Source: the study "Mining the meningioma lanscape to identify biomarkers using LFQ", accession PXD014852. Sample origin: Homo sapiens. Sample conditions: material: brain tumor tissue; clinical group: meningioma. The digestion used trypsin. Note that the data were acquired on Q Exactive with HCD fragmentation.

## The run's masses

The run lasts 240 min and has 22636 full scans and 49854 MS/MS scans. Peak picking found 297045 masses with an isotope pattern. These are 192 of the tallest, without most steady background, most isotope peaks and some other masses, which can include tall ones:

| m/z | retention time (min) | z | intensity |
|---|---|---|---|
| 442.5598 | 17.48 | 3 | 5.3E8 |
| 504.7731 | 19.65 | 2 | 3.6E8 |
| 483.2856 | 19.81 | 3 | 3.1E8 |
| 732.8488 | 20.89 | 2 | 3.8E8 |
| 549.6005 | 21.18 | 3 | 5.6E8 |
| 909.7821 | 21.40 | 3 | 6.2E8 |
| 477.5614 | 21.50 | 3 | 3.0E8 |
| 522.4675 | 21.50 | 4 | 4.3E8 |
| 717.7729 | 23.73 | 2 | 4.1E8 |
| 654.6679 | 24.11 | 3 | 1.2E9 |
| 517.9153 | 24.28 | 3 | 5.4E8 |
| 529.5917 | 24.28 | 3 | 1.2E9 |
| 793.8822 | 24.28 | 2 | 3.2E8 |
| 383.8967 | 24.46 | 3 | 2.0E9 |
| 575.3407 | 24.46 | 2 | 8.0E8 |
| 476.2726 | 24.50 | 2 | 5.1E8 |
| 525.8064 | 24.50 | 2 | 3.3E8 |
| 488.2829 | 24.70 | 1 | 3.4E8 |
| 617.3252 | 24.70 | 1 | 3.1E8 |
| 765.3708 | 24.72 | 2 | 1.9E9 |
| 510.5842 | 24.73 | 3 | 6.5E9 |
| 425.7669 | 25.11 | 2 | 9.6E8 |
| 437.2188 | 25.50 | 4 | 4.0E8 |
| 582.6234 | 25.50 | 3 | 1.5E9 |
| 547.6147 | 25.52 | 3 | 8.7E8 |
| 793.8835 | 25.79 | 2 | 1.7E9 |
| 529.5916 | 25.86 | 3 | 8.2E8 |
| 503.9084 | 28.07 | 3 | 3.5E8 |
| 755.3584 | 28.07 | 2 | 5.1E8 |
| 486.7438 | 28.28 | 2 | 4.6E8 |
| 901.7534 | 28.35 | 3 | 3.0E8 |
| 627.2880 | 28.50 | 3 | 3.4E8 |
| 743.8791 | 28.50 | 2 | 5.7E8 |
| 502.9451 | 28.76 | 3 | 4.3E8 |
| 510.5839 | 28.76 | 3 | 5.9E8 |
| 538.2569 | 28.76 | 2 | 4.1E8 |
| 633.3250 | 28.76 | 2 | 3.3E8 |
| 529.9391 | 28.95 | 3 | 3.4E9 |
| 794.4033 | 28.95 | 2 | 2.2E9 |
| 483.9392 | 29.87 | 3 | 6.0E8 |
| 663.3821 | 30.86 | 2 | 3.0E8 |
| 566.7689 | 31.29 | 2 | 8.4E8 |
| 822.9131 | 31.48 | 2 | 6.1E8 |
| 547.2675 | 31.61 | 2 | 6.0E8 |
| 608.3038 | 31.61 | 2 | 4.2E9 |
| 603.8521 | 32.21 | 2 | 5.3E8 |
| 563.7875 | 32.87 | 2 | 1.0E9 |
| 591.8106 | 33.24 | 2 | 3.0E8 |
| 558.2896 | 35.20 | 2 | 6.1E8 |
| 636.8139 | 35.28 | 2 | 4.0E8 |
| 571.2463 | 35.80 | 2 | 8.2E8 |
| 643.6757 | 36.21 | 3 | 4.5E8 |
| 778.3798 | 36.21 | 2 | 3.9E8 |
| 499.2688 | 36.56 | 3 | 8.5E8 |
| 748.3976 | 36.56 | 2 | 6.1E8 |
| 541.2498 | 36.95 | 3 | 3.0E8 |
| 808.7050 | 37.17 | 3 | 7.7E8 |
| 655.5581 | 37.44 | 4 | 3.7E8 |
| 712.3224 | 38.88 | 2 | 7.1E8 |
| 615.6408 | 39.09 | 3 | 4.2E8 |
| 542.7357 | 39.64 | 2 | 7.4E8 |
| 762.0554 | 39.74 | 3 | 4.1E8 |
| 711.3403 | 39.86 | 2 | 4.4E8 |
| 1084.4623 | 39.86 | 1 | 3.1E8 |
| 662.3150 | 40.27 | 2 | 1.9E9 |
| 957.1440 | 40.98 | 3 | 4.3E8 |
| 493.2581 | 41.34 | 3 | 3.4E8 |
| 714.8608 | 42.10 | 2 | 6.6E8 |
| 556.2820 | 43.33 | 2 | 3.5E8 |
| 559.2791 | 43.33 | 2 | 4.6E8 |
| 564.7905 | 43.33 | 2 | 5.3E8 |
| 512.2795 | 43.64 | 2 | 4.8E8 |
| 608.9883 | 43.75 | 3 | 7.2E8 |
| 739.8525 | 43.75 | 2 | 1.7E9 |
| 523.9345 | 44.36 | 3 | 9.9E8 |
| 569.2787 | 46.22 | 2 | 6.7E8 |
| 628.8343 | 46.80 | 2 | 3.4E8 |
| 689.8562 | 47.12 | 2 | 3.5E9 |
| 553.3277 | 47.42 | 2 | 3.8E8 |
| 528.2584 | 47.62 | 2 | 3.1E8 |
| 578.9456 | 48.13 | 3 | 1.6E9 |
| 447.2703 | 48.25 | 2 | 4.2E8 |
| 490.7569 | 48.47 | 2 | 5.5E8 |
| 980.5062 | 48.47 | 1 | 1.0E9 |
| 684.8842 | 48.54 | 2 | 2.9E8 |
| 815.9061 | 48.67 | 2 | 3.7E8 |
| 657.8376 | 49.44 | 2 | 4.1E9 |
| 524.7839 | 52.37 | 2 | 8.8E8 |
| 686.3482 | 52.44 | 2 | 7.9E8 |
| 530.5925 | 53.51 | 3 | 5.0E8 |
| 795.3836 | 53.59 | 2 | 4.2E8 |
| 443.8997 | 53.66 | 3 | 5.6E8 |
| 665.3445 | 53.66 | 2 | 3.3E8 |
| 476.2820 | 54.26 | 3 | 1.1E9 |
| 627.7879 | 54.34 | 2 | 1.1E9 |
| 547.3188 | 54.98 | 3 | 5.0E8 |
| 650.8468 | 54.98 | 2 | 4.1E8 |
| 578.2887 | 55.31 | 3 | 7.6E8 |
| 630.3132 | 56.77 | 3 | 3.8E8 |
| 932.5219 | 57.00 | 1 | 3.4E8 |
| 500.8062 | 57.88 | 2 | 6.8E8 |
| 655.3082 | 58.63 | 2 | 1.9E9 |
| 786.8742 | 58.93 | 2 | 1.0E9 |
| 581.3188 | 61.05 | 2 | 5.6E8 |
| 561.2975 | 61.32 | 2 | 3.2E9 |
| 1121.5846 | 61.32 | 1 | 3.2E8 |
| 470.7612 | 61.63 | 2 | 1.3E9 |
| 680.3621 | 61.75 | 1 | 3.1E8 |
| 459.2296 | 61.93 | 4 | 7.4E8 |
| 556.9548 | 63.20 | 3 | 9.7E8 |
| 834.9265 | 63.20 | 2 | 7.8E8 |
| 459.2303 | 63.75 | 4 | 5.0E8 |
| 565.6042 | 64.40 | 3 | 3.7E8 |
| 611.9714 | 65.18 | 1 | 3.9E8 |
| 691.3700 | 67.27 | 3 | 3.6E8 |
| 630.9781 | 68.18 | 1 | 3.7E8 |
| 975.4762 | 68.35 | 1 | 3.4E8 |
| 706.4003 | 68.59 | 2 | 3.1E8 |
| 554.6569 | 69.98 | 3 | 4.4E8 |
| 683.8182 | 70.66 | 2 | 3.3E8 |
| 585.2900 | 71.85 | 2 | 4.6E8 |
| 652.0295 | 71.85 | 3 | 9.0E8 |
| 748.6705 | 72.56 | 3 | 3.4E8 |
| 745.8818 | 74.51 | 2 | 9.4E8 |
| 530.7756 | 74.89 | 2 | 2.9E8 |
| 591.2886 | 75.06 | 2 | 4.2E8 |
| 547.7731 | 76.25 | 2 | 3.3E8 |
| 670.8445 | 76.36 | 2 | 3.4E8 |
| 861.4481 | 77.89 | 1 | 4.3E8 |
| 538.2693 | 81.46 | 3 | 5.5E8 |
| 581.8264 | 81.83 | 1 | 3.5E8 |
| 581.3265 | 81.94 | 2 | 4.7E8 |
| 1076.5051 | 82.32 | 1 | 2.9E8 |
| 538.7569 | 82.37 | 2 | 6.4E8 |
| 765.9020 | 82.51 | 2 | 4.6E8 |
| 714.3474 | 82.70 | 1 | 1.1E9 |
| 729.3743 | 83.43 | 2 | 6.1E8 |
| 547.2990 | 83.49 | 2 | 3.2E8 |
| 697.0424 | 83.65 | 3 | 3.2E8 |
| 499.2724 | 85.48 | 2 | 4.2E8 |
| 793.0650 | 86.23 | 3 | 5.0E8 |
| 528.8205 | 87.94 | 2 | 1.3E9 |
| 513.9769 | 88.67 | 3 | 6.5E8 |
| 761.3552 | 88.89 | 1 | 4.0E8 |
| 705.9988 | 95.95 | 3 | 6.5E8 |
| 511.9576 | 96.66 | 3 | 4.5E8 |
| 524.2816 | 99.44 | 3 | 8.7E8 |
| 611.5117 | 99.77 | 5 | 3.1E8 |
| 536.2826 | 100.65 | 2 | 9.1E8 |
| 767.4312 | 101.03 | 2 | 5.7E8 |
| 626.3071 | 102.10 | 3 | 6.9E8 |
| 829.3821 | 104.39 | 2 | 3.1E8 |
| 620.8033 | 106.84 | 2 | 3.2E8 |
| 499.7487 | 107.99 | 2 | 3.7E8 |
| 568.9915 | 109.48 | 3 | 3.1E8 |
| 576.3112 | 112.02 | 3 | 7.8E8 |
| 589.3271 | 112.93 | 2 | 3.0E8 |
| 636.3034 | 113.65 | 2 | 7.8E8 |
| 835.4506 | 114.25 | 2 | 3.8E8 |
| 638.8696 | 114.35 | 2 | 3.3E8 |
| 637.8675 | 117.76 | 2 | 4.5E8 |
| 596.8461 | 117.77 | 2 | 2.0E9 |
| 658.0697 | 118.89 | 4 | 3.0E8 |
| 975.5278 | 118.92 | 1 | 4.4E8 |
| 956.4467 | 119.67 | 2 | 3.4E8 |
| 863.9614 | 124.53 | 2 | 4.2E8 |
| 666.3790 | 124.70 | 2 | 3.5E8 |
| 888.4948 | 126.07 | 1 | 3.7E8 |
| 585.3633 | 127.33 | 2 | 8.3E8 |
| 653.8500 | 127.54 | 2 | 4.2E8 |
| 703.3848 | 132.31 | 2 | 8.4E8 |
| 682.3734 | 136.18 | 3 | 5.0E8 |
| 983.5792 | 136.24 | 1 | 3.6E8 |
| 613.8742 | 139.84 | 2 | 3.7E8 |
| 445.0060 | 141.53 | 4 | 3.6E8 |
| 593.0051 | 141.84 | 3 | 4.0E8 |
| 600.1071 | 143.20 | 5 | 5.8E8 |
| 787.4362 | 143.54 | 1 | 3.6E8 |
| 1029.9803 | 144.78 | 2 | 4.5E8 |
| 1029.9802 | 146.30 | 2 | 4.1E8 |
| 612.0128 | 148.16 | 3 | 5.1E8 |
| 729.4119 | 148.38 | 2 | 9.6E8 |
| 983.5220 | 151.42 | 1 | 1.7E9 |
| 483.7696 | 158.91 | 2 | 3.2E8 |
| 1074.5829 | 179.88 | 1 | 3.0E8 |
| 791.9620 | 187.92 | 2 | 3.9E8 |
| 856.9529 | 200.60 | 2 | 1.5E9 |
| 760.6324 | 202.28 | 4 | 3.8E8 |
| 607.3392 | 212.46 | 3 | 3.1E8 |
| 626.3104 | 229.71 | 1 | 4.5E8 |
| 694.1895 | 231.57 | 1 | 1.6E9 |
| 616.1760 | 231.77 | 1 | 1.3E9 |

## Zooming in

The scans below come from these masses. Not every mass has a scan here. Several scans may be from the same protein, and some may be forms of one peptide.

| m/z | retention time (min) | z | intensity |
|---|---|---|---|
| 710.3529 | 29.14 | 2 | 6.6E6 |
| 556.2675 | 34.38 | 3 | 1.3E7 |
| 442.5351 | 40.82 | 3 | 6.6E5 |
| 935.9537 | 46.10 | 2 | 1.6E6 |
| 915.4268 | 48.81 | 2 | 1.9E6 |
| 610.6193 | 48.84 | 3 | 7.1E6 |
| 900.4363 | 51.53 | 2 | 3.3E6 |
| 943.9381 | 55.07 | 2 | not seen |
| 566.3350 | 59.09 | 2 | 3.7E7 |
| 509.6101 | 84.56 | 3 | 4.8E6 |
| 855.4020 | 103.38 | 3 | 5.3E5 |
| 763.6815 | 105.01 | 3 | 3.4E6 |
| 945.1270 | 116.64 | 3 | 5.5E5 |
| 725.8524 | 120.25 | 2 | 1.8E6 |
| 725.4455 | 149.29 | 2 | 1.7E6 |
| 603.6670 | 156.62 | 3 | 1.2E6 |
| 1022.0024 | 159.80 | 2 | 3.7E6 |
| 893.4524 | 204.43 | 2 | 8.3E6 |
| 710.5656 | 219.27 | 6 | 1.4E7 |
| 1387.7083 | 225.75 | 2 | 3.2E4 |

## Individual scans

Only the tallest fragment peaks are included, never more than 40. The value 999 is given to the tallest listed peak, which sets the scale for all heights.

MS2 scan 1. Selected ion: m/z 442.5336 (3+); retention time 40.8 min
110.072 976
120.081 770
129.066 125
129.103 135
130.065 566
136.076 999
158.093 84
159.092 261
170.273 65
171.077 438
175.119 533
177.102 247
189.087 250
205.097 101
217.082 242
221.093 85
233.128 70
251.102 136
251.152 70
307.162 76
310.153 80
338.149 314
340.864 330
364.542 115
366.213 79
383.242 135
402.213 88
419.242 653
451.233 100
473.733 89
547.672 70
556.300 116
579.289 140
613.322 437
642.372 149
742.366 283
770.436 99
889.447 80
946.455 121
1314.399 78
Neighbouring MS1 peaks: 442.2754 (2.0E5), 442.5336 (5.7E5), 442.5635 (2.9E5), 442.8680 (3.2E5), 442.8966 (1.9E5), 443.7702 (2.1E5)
Sequences that fit:
- TDYGFEGHPFR (secure)
From: NADH dehydrogenase [ubiquinone] iron-sulfur protein 3, mitochondrial (NDUFS3, O75489)
Interpreted peaks: 136.076 = imm(Y), 110.072 = imm(H), 120.081 = imm(F), 419.242 = y3, 175.119 = y1, 613.322 = y5, 742.366 = y6, 189.087 = a2, 177.102 = int. GF-CO, 217.082 = b2, 946.455 = y8, 556.300 = y4, 205.097 = int. GF, 473.733 = y8++, 402.213 = y3-NH3, 221.093 = int. YG, 158.093 = y1-NH3, 307.162 = y5++

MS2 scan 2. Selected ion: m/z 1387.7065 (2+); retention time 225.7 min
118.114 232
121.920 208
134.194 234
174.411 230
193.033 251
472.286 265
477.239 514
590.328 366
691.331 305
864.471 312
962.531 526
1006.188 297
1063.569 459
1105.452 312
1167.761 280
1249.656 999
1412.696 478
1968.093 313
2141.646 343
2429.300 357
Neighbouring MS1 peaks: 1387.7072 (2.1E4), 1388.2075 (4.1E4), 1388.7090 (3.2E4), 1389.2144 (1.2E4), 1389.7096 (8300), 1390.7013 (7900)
Sequences that fit:
- FSLDDLLTNVMLYWTTGTIISSQR (probable)
From: Epoxide hydrolase 1 (EPHX1, P07099)
Interpreted peaks: 1249.656 = y11, 962.531 = y9, 477.239 = y4, 1412.696 = y12, 1063.569 = y10, 590.328 = y5, 691.331 = b6

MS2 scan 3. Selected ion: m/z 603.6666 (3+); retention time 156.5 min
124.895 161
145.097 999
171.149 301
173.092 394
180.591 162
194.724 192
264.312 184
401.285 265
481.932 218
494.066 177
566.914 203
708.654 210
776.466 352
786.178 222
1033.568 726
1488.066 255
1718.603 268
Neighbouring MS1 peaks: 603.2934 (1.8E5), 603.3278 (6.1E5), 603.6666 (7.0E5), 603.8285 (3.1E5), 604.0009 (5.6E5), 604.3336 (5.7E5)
Sequences that fit:
- HVVFGHVKEGMDVVKK (uncertain)
From: Peptidyl-prolyl cis-trans isomerase F, mitochondrial (PPIF, P30405), if the peptide is right
Interpreted peaks: 1033.568 = b9

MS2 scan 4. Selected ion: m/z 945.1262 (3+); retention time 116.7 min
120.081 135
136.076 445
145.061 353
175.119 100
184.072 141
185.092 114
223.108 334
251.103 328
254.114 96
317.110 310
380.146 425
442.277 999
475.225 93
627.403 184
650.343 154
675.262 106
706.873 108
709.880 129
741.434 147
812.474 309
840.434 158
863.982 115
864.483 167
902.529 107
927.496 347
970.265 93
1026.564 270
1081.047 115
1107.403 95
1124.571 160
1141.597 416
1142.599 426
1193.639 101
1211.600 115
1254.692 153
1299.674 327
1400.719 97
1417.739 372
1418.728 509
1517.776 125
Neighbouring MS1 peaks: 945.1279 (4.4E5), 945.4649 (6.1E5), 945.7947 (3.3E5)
Sequences that fit:
- GSGDPSSSSSSGNPLVYLDVDANGKPLGR (secure)
From: Peptidyl-prolyl cis-trans isomerase F, mitochondrial (PPIF, P30405)
Interpreted peaks: 442.277 = y4, 136.076 = imm(Y), 1142.599 = y11 M+1, 1141.597 = y11, 1417.739 = y13, 145.061 = b2, 927.496 = y9, 317.110 = b4, 812.474 = y8, 1026.564 = y10, 627.403 = y6, 864.483 = y16++ M+1, 1124.571 = y11-NH3, 1254.692 = y12, 741.434 = y7, 184.072 = b3-H2O, 863.982 = y16++, 185.092 = int. PS, 675.262 = b8, 175.119 = y1, 1400.719 = y13-NH3, 1107.403 = b13

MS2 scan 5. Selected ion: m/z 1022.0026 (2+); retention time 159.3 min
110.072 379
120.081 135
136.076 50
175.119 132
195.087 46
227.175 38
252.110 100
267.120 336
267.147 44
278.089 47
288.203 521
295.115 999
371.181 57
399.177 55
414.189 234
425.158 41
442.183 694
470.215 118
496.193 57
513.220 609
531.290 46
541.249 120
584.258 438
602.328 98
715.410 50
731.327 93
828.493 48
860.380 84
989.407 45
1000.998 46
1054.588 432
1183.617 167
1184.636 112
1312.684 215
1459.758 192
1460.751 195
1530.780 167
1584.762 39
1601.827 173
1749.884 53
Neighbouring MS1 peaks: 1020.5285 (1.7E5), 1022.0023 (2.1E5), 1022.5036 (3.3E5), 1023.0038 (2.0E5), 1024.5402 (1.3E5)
Sequences that fit:
- (carb)-GGHFAAFEEPELLAQDIR (probable)
From: Epoxide hydrolase 1 (EPHX1, P07099)
Interpreted peaks: 295.115 = b3, 442.183 = b4, 513.220 = b5, 288.203 = y2, 584.258 = b6, 1054.588 = y9, 110.072 = imm(H), 267.120 = a3, 414.189 = a4, 1312.684 = y11, 1460.751 = y12 M+1, 1459.758 = y12, 1601.827 = y14, 1530.780 = y13, 120.081 = imm(F), 175.119 = y1, 602.328 = y5, 731.327 = b7, 715.410 = y6, 828.493 = y7, 531.290 = y4, 195.087 = int. GH, 989.407 = b9, 227.175 = int. LL

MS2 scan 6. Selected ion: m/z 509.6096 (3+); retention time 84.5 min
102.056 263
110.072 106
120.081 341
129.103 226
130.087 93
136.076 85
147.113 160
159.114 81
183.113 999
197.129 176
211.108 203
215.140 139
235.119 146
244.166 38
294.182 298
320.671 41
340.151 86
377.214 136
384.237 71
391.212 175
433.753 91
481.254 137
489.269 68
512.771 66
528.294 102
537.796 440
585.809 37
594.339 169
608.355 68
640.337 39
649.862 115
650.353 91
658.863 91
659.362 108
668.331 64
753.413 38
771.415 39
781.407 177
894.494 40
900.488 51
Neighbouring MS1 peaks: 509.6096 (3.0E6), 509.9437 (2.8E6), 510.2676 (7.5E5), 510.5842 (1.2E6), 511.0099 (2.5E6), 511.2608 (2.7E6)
Sequences that fit:
- (pyro)-QVEILNRYPHFK (secure)
From: Epoxide hydrolase 1 (EPHX1, P07099)
Interpreted peaks: 183.113 = a2, 537.796 = y8++, 120.081 = imm(F), 294.182 = y2, 102.056 = imm(E), 129.103 = y1-H2O, 211.108 = b2, 594.339 = y9++, 147.113 = y1, 235.119 = int. PH, 481.254 = y7++, 659.362 = y10++ M+1, 110.072 = imm(H), 528.294 = y4, 130.087 = y1-NH3, 650.353 = y10-NH3++, 658.863 = y10++, 340.151 = b3, 136.076 = imm(Y), 384.237 = int. LNR

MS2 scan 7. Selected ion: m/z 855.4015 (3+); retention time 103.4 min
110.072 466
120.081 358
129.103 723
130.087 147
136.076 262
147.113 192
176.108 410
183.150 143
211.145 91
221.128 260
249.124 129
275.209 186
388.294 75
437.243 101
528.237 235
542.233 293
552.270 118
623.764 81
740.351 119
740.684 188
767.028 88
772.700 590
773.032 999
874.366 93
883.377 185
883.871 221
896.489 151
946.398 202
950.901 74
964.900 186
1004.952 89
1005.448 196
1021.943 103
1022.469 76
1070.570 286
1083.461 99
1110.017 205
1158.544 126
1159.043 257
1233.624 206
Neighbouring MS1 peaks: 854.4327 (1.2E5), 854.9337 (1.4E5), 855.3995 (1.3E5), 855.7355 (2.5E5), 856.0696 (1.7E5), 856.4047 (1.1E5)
Sequences that fit:
- FTPPLEDSC(cam)FHYGFNSNYLKK (probable)
From: Epoxide hydrolase 1 (EPHX1, P07099)
Interpreted peaks: 773.032 = y19+++ M+1, 129.103 = y1-H2O, 772.700 = y19+++, 110.072 = imm(H), 120.081 = imm(F), 1070.570 = y9, 136.076 = imm(Y), 221.128 = a2, 1159.043 = y19++ M+1, 1233.624 = y10, 1110.017 = y18++, 1005.448 = y16++ M+1, 147.113 = y1, 740.684 = y18+++ M+1, 275.209 = y2, 130.087 = y1-NH3, 249.124 = b2, 1158.544 = y19++, 740.351 = y18+++, 552.270 = int. PPLED, 437.243 = int. PPLE, 1004.952 = y16++, 388.294 = y3

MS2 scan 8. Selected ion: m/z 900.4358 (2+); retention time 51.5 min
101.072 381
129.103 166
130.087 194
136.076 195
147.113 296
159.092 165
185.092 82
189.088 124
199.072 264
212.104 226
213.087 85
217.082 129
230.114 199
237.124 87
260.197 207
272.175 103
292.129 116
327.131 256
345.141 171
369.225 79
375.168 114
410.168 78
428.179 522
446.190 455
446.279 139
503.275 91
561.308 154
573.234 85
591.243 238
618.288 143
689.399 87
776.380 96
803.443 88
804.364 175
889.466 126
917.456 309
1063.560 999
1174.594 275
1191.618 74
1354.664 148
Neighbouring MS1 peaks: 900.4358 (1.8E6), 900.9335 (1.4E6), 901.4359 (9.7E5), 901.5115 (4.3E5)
Sequences that fit:
- DTQTYQPYNKDWIK (secure)
From: Enhancer of rudimentary homolog (ERH, P84090)
Interpreted peaks: 1063.560 = y8, 428.179 = b4-H2O, 446.190 = b4, 101.072 = imm(Q), 147.113 = y1, 1174.594 = y9-NH3, 199.072 = b2-H2O, 327.131 = b3-H2O, 591.243 = b5-H2O, 212.104 = int. TQ-H2O, 260.197 = y2, 230.114 = int. TQ, 136.076 = imm(Y), 130.087 = y1-NH3, 345.141 = b3, 129.103 = y1-H2O, 159.092 = imm(W), 561.308 = y4, 618.288 = int. PYNKD, 446.279 = y3, 217.082 = b2, 189.088 = a2, 292.129 = int. YQ, 375.168 = int. PYN, 803.443 = y6, 689.399 = y5, 1191.618 = y9

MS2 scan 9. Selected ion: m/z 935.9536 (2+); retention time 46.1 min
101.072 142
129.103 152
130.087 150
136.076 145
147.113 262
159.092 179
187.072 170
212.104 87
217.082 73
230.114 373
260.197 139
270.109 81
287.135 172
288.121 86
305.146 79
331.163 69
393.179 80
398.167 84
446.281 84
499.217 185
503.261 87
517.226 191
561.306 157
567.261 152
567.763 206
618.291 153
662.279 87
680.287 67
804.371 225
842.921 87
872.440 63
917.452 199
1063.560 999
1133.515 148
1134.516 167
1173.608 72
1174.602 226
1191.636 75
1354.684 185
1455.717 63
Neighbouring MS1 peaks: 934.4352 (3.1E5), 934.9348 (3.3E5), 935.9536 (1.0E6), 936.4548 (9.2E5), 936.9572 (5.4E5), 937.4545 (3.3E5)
Against scan 8, the neutral mass is about 71.04 Da heavier. Recurring here: scan 8's y1, y2, y3, y4 and y8. Moved by the same mass: that scan's b2 to 288.121 (b3 here), b4 to 517.226 (b5 here).
Sequences that fit:
- ADTQTYQPYNKDWIK (secure)
From: Enhancer of rudimentary homolog (ERH, P84090)
Interpreted peaks: 1063.560 = y8, 230.114 = int. TQ, 147.113 = y1, 1174.602 = y9-NH3, 804.371 = int. PYNKDW, 517.226 = b5, 499.217 = b5-H2O, 1354.684 = y10, 159.092 = imm(W), 187.072 = b2, 561.306 = y4, 618.291 = int. PYNKD, 129.103 = y1-H2O, 130.087 = y1-NH3, 136.076 = imm(Y), 101.072 = imm(Q), 260.197 = y2, 842.921 = y13++, 212.104 = int. TQ-H2O, 503.261 = int. PYNK, 662.279 = b6-H2O, 288.121 = b3, 398.167 = b4-H2O, 446.281 = y3, 270.109 = b3-H2O, 393.179 = int. QTY, 217.082 = int. DT, 1173.608 = y9-H2O, 331.163 = int. TQT, 680.287 = b6, 1455.717 = y11

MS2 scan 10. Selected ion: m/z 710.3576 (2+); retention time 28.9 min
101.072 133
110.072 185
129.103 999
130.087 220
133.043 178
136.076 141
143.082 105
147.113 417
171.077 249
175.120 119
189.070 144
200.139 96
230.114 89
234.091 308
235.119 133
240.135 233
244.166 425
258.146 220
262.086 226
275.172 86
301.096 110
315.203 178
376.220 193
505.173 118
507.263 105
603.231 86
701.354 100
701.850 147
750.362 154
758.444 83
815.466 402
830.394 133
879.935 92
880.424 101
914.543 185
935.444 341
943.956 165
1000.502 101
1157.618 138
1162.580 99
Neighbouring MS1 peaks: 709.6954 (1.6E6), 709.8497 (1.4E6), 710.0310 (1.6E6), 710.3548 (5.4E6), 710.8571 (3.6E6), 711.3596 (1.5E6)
Sequences that fit:
- KENLGQGWMTQK (secure)
From: Epoxide hydrolase 1 (EPHX1, P07099)
Interpreted peaks: 129.103 = y1-H2O, 147.113 = y1, 935.444 = y8, 240.135 = b2-H2O, 130.087 = y1-NH3, 258.146 = b2, 376.220 = y3, 750.362 = y6, 701.850 = precursor-NH3++, 101.072 = imm(Q), 507.263 = y4, 701.354 = precursor-H2O++, 1162.580 = y10, 275.172 = y2

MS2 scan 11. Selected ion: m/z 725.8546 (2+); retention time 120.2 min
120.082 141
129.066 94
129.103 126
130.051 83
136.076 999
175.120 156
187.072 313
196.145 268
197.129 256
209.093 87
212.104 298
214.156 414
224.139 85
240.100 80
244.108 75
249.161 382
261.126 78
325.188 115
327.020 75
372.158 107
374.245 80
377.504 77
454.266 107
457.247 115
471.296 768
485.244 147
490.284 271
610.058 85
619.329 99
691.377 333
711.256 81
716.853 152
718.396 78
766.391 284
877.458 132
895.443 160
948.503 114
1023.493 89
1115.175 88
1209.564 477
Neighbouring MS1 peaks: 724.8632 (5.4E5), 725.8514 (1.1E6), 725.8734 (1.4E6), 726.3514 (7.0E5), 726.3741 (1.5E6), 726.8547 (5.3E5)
Sequences that fit:
- QIGEQEFEALMR (secure)
From: Alpha-adducin (ADD1, P35611)
Interpreted peaks: 1209.564 = y10, 214.156 = a2, 766.391 = y6, 490.284 = y4, 895.443 = y7, 175.120 = y1, 716.853 = precursor-H2O++, 120.082 = imm(F), 619.329 = y5, 1023.493 = y8, 224.139 = b2-H2O

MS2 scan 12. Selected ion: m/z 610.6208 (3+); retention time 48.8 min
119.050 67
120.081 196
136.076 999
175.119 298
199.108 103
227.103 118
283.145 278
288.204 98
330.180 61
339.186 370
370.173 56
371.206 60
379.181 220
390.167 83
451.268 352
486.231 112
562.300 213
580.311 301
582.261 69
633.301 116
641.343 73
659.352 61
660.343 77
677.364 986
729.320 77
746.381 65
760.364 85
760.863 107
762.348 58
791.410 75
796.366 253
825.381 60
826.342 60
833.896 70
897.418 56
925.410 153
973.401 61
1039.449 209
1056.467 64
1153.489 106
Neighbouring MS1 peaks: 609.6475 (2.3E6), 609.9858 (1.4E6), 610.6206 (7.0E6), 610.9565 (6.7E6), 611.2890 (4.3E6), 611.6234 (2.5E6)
Sequences that fit:
- YFDRVDENNPEYLR (secure)
From: Alpha-adducin (ADD1, P35611)
Interpreted peaks: 136.076 = imm(Y), 677.364 = y5, 339.186 = y5++, 451.268 = y3, 580.311 = y4, 175.119 = y1, 283.145 = a2, 796.366 = b6, 562.300 = y4-H2O, 1039.449 = b8, 120.081 = imm(F), 925.410 = b7, 227.103 = int. PE, 486.231 = int. DRVD, 760.863 = y12++ M+1, 1153.489 = b9, 199.108 = int. PE-CO, 288.204 = y2, 760.364 = y12++, 390.167 = int. PEY, 660.343 = y5-NH3, 791.410 = y6, 833.896 = y13++, 330.180 = y5-H2O++, 659.352 = y5-H2O, 371.206 = int. DRV, 825.381 = y13-NH3++, 897.418 = a7

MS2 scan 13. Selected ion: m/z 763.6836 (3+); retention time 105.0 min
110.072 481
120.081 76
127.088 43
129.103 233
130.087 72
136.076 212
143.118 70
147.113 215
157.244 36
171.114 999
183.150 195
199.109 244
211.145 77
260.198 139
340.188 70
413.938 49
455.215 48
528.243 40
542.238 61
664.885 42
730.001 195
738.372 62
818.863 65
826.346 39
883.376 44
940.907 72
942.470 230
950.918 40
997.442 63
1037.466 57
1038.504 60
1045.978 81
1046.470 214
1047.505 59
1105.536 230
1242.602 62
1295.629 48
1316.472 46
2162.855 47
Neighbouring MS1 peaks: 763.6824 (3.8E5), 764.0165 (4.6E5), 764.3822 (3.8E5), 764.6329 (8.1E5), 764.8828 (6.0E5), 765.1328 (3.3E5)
Sequences that fit:
- TPPLEDSC(cam)FHYGFNSNYLK (secure)
From: Epoxide hydrolase 1 (EPHX1, P07099)
Interpreted peaks: 171.114 = a2, 110.072 = imm(H), 199.109 = b2, 129.103 = y1-H2O, 942.470 = y8, 1105.536 = y9, 147.113 = y1, 136.076 = imm(Y), 183.150 = int. PL-CO, 730.001 = y18+++, 260.198 = y2, 1045.978 = y17++, 211.145 = int. PL, 120.081 = imm(F), 130.087 = y1-NH3, 940.907 = y15++, 340.188 = int. PLE, 818.863 = y13++, 997.442 = y16++, 738.372 = y6, 1242.602 = y10, 1037.466 = y17-NH3++, 455.215 = int. PLED

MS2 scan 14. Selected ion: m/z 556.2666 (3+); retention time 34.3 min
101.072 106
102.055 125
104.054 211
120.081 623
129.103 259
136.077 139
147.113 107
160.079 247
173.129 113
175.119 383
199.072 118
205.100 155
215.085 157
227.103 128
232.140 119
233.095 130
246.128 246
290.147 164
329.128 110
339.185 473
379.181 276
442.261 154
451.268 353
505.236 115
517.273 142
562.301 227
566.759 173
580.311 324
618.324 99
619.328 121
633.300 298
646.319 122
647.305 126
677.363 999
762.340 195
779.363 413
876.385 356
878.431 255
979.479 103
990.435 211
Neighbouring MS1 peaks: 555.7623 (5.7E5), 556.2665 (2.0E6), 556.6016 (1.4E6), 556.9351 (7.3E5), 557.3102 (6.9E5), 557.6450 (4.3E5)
Compared with scan 12, this peptide measures about 163.06 Da lighter. The peaks in common include that scan's y1, y3, y4, y5 and y5++. Moved by the same mass: that scan's b6 to 633.300 (b5 here), b7 to 762.340 (b6 here), b8 to 876.385 (b7 here), b9 to 990.435 (b8 here).
Sequences that fit:
- FDRVDENNPEYLR (secure)
From: Alpha-adducin (ADD1, P35611)
Interpreted peaks: 677.363 = y5, 120.081 = imm(F), 339.185 = y5++, 175.119 = y1, 876.385 = b7, 451.268 = y3, 580.311 = y4, 633.300 = b5, 562.301 = y4-H2O, 990.435 = b8, 762.340 = b6, 136.077 = imm(Y), 227.103 = int. PE, 102.055 = imm(E)

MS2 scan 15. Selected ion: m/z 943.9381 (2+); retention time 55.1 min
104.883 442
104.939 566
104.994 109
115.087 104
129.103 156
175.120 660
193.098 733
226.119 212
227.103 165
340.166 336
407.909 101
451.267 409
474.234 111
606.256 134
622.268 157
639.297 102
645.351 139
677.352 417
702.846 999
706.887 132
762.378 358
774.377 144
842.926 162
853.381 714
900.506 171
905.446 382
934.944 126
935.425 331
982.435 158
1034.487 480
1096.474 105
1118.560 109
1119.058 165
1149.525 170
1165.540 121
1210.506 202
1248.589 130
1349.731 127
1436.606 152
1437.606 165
Against scan 12, this peptide measures about 57.02 Da heavier. The peaks in common include that scan's y1, y3 and y5. Shifted by that mass: scan 12's b6 to 853.381, b7 to 982.435, b8 to 1096.474, b9 to 1210.506.
Sequences that fit:
- (cam)-YFDRVDENNPEYLR (favoured)
- YFD(cam)RVDENNPEYLR (outside chance)
From: Alpha-adducin (ADD1, P35611), if the peptide is right
Interpreted peaks (best match): 702.846 = y11++, 193.098 = a1, 853.381 = b6, 175.120 = y1, 1034.487 = y8, 677.352 = y5, 451.267 = y3, 905.446 = y7, 340.166 = a2, 935.425 = precursor-NH3++, 1210.506 = b9, 1149.525 = y9, 227.103 = int. PE, 1437.606 = b11 M+1, 982.435 = b7, 622.268 = b4-NH3, 1436.606 = b11, 774.377 = y6-NH3, 1248.589 = y10, 934.944 = precursor-H2O++, 1096.474 = b8, 639.297 = b4

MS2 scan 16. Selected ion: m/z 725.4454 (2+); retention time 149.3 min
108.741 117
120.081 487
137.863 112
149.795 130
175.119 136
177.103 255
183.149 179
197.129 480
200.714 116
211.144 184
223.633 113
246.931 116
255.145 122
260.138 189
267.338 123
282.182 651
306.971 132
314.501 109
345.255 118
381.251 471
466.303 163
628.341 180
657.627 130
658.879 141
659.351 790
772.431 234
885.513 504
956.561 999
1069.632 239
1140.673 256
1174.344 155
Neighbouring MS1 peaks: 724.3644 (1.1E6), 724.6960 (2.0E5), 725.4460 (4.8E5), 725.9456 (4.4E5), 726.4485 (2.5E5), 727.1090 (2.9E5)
Sequences that fit:
- VPLALALISVSNPR (secure)
From: 26S proteasome non-ATPase regulatory subunit 2 (PSMD2, Q13200)
Interpreted peaks: 956.561 = y9, 659.351 = y6, 282.182 = int. PLA, 885.513 = y8, 197.129 = b2, 381.251 = b4, 1140.673 = y11, 1069.632 = y10, 772.431 = y7, 211.144 = int. PL, 183.149 = int. PL-CO, 466.303 = int. PLALA, 175.119 = y1, 255.145 = y2-NH3

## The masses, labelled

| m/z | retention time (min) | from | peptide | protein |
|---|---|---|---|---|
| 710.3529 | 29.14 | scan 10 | KENLGQGWMTQK | EPHX1 |
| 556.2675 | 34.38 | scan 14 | FDRVDENNPEYLR | ADD1 |
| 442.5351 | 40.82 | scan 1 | TDYGFEGHPFR | NDUFS3 |
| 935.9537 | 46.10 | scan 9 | ADTQTYQPYNKDWIK | ERH |
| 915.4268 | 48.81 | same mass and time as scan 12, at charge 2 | YFDRVDENNPEYLR | ADD1 |
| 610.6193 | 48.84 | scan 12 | YFDRVDENNPEYLR | ADD1 |
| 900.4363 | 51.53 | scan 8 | DTQTYQPYNKDWIK | ERH |
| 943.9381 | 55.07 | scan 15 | (cam)-YFDRVDENNPEYLR (uncertain) | ADD1, if the peptide is right |
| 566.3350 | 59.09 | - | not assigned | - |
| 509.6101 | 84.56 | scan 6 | (pyro)-QVEILNRYPHFK | EPHX1 |
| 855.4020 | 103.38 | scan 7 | FTPPLEDSC(cam)FHYGFNSNYLKK | EPHX1 |
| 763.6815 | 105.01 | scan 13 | TPPLEDSC(cam)FHYGFNSNYLK | EPHX1 |
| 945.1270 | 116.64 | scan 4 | GSGDPSSSSSSGNPLVYLDVDANGKPLGR | PPIF |
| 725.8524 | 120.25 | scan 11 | QIGEQEFEALMR | ADD1 |
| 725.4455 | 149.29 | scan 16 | VPLALALISVSNPR | PSMD2 |
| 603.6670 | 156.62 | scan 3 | HVVFGHVKEGMDVVKK (uncertain) | PPIF, if the peptide is right |
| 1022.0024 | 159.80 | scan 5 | (carb)-GGHFAAFEEPELLAQDIR | EPHX1 |
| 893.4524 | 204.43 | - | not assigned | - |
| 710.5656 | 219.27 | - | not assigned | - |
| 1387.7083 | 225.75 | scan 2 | FSLDDLLTNVMLYWTTGTIISSQR | EPHX1 |

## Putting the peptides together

- Scans 2, 5, 6, 7, 10 and 13: 6 peptides of Epoxide hydrolase 1 (EPHX1, P07099). These scans cover residues 72-92, 106-117, 349-372, 375-386 and 429-446 of its 455 residues.
- Scans 8 and 9: 2 peptides of Enhancer of rudimentary homolog (ERH, P84090). These scans cover residues 74-88 of its 104 residues.
- Scans 11, 12 and 14: 3 peptides of Alpha-adducin (ADD1, P35611). These scans cover residues 24-37 and 371-382 of its 737 residues. Scan 15 may belong here too.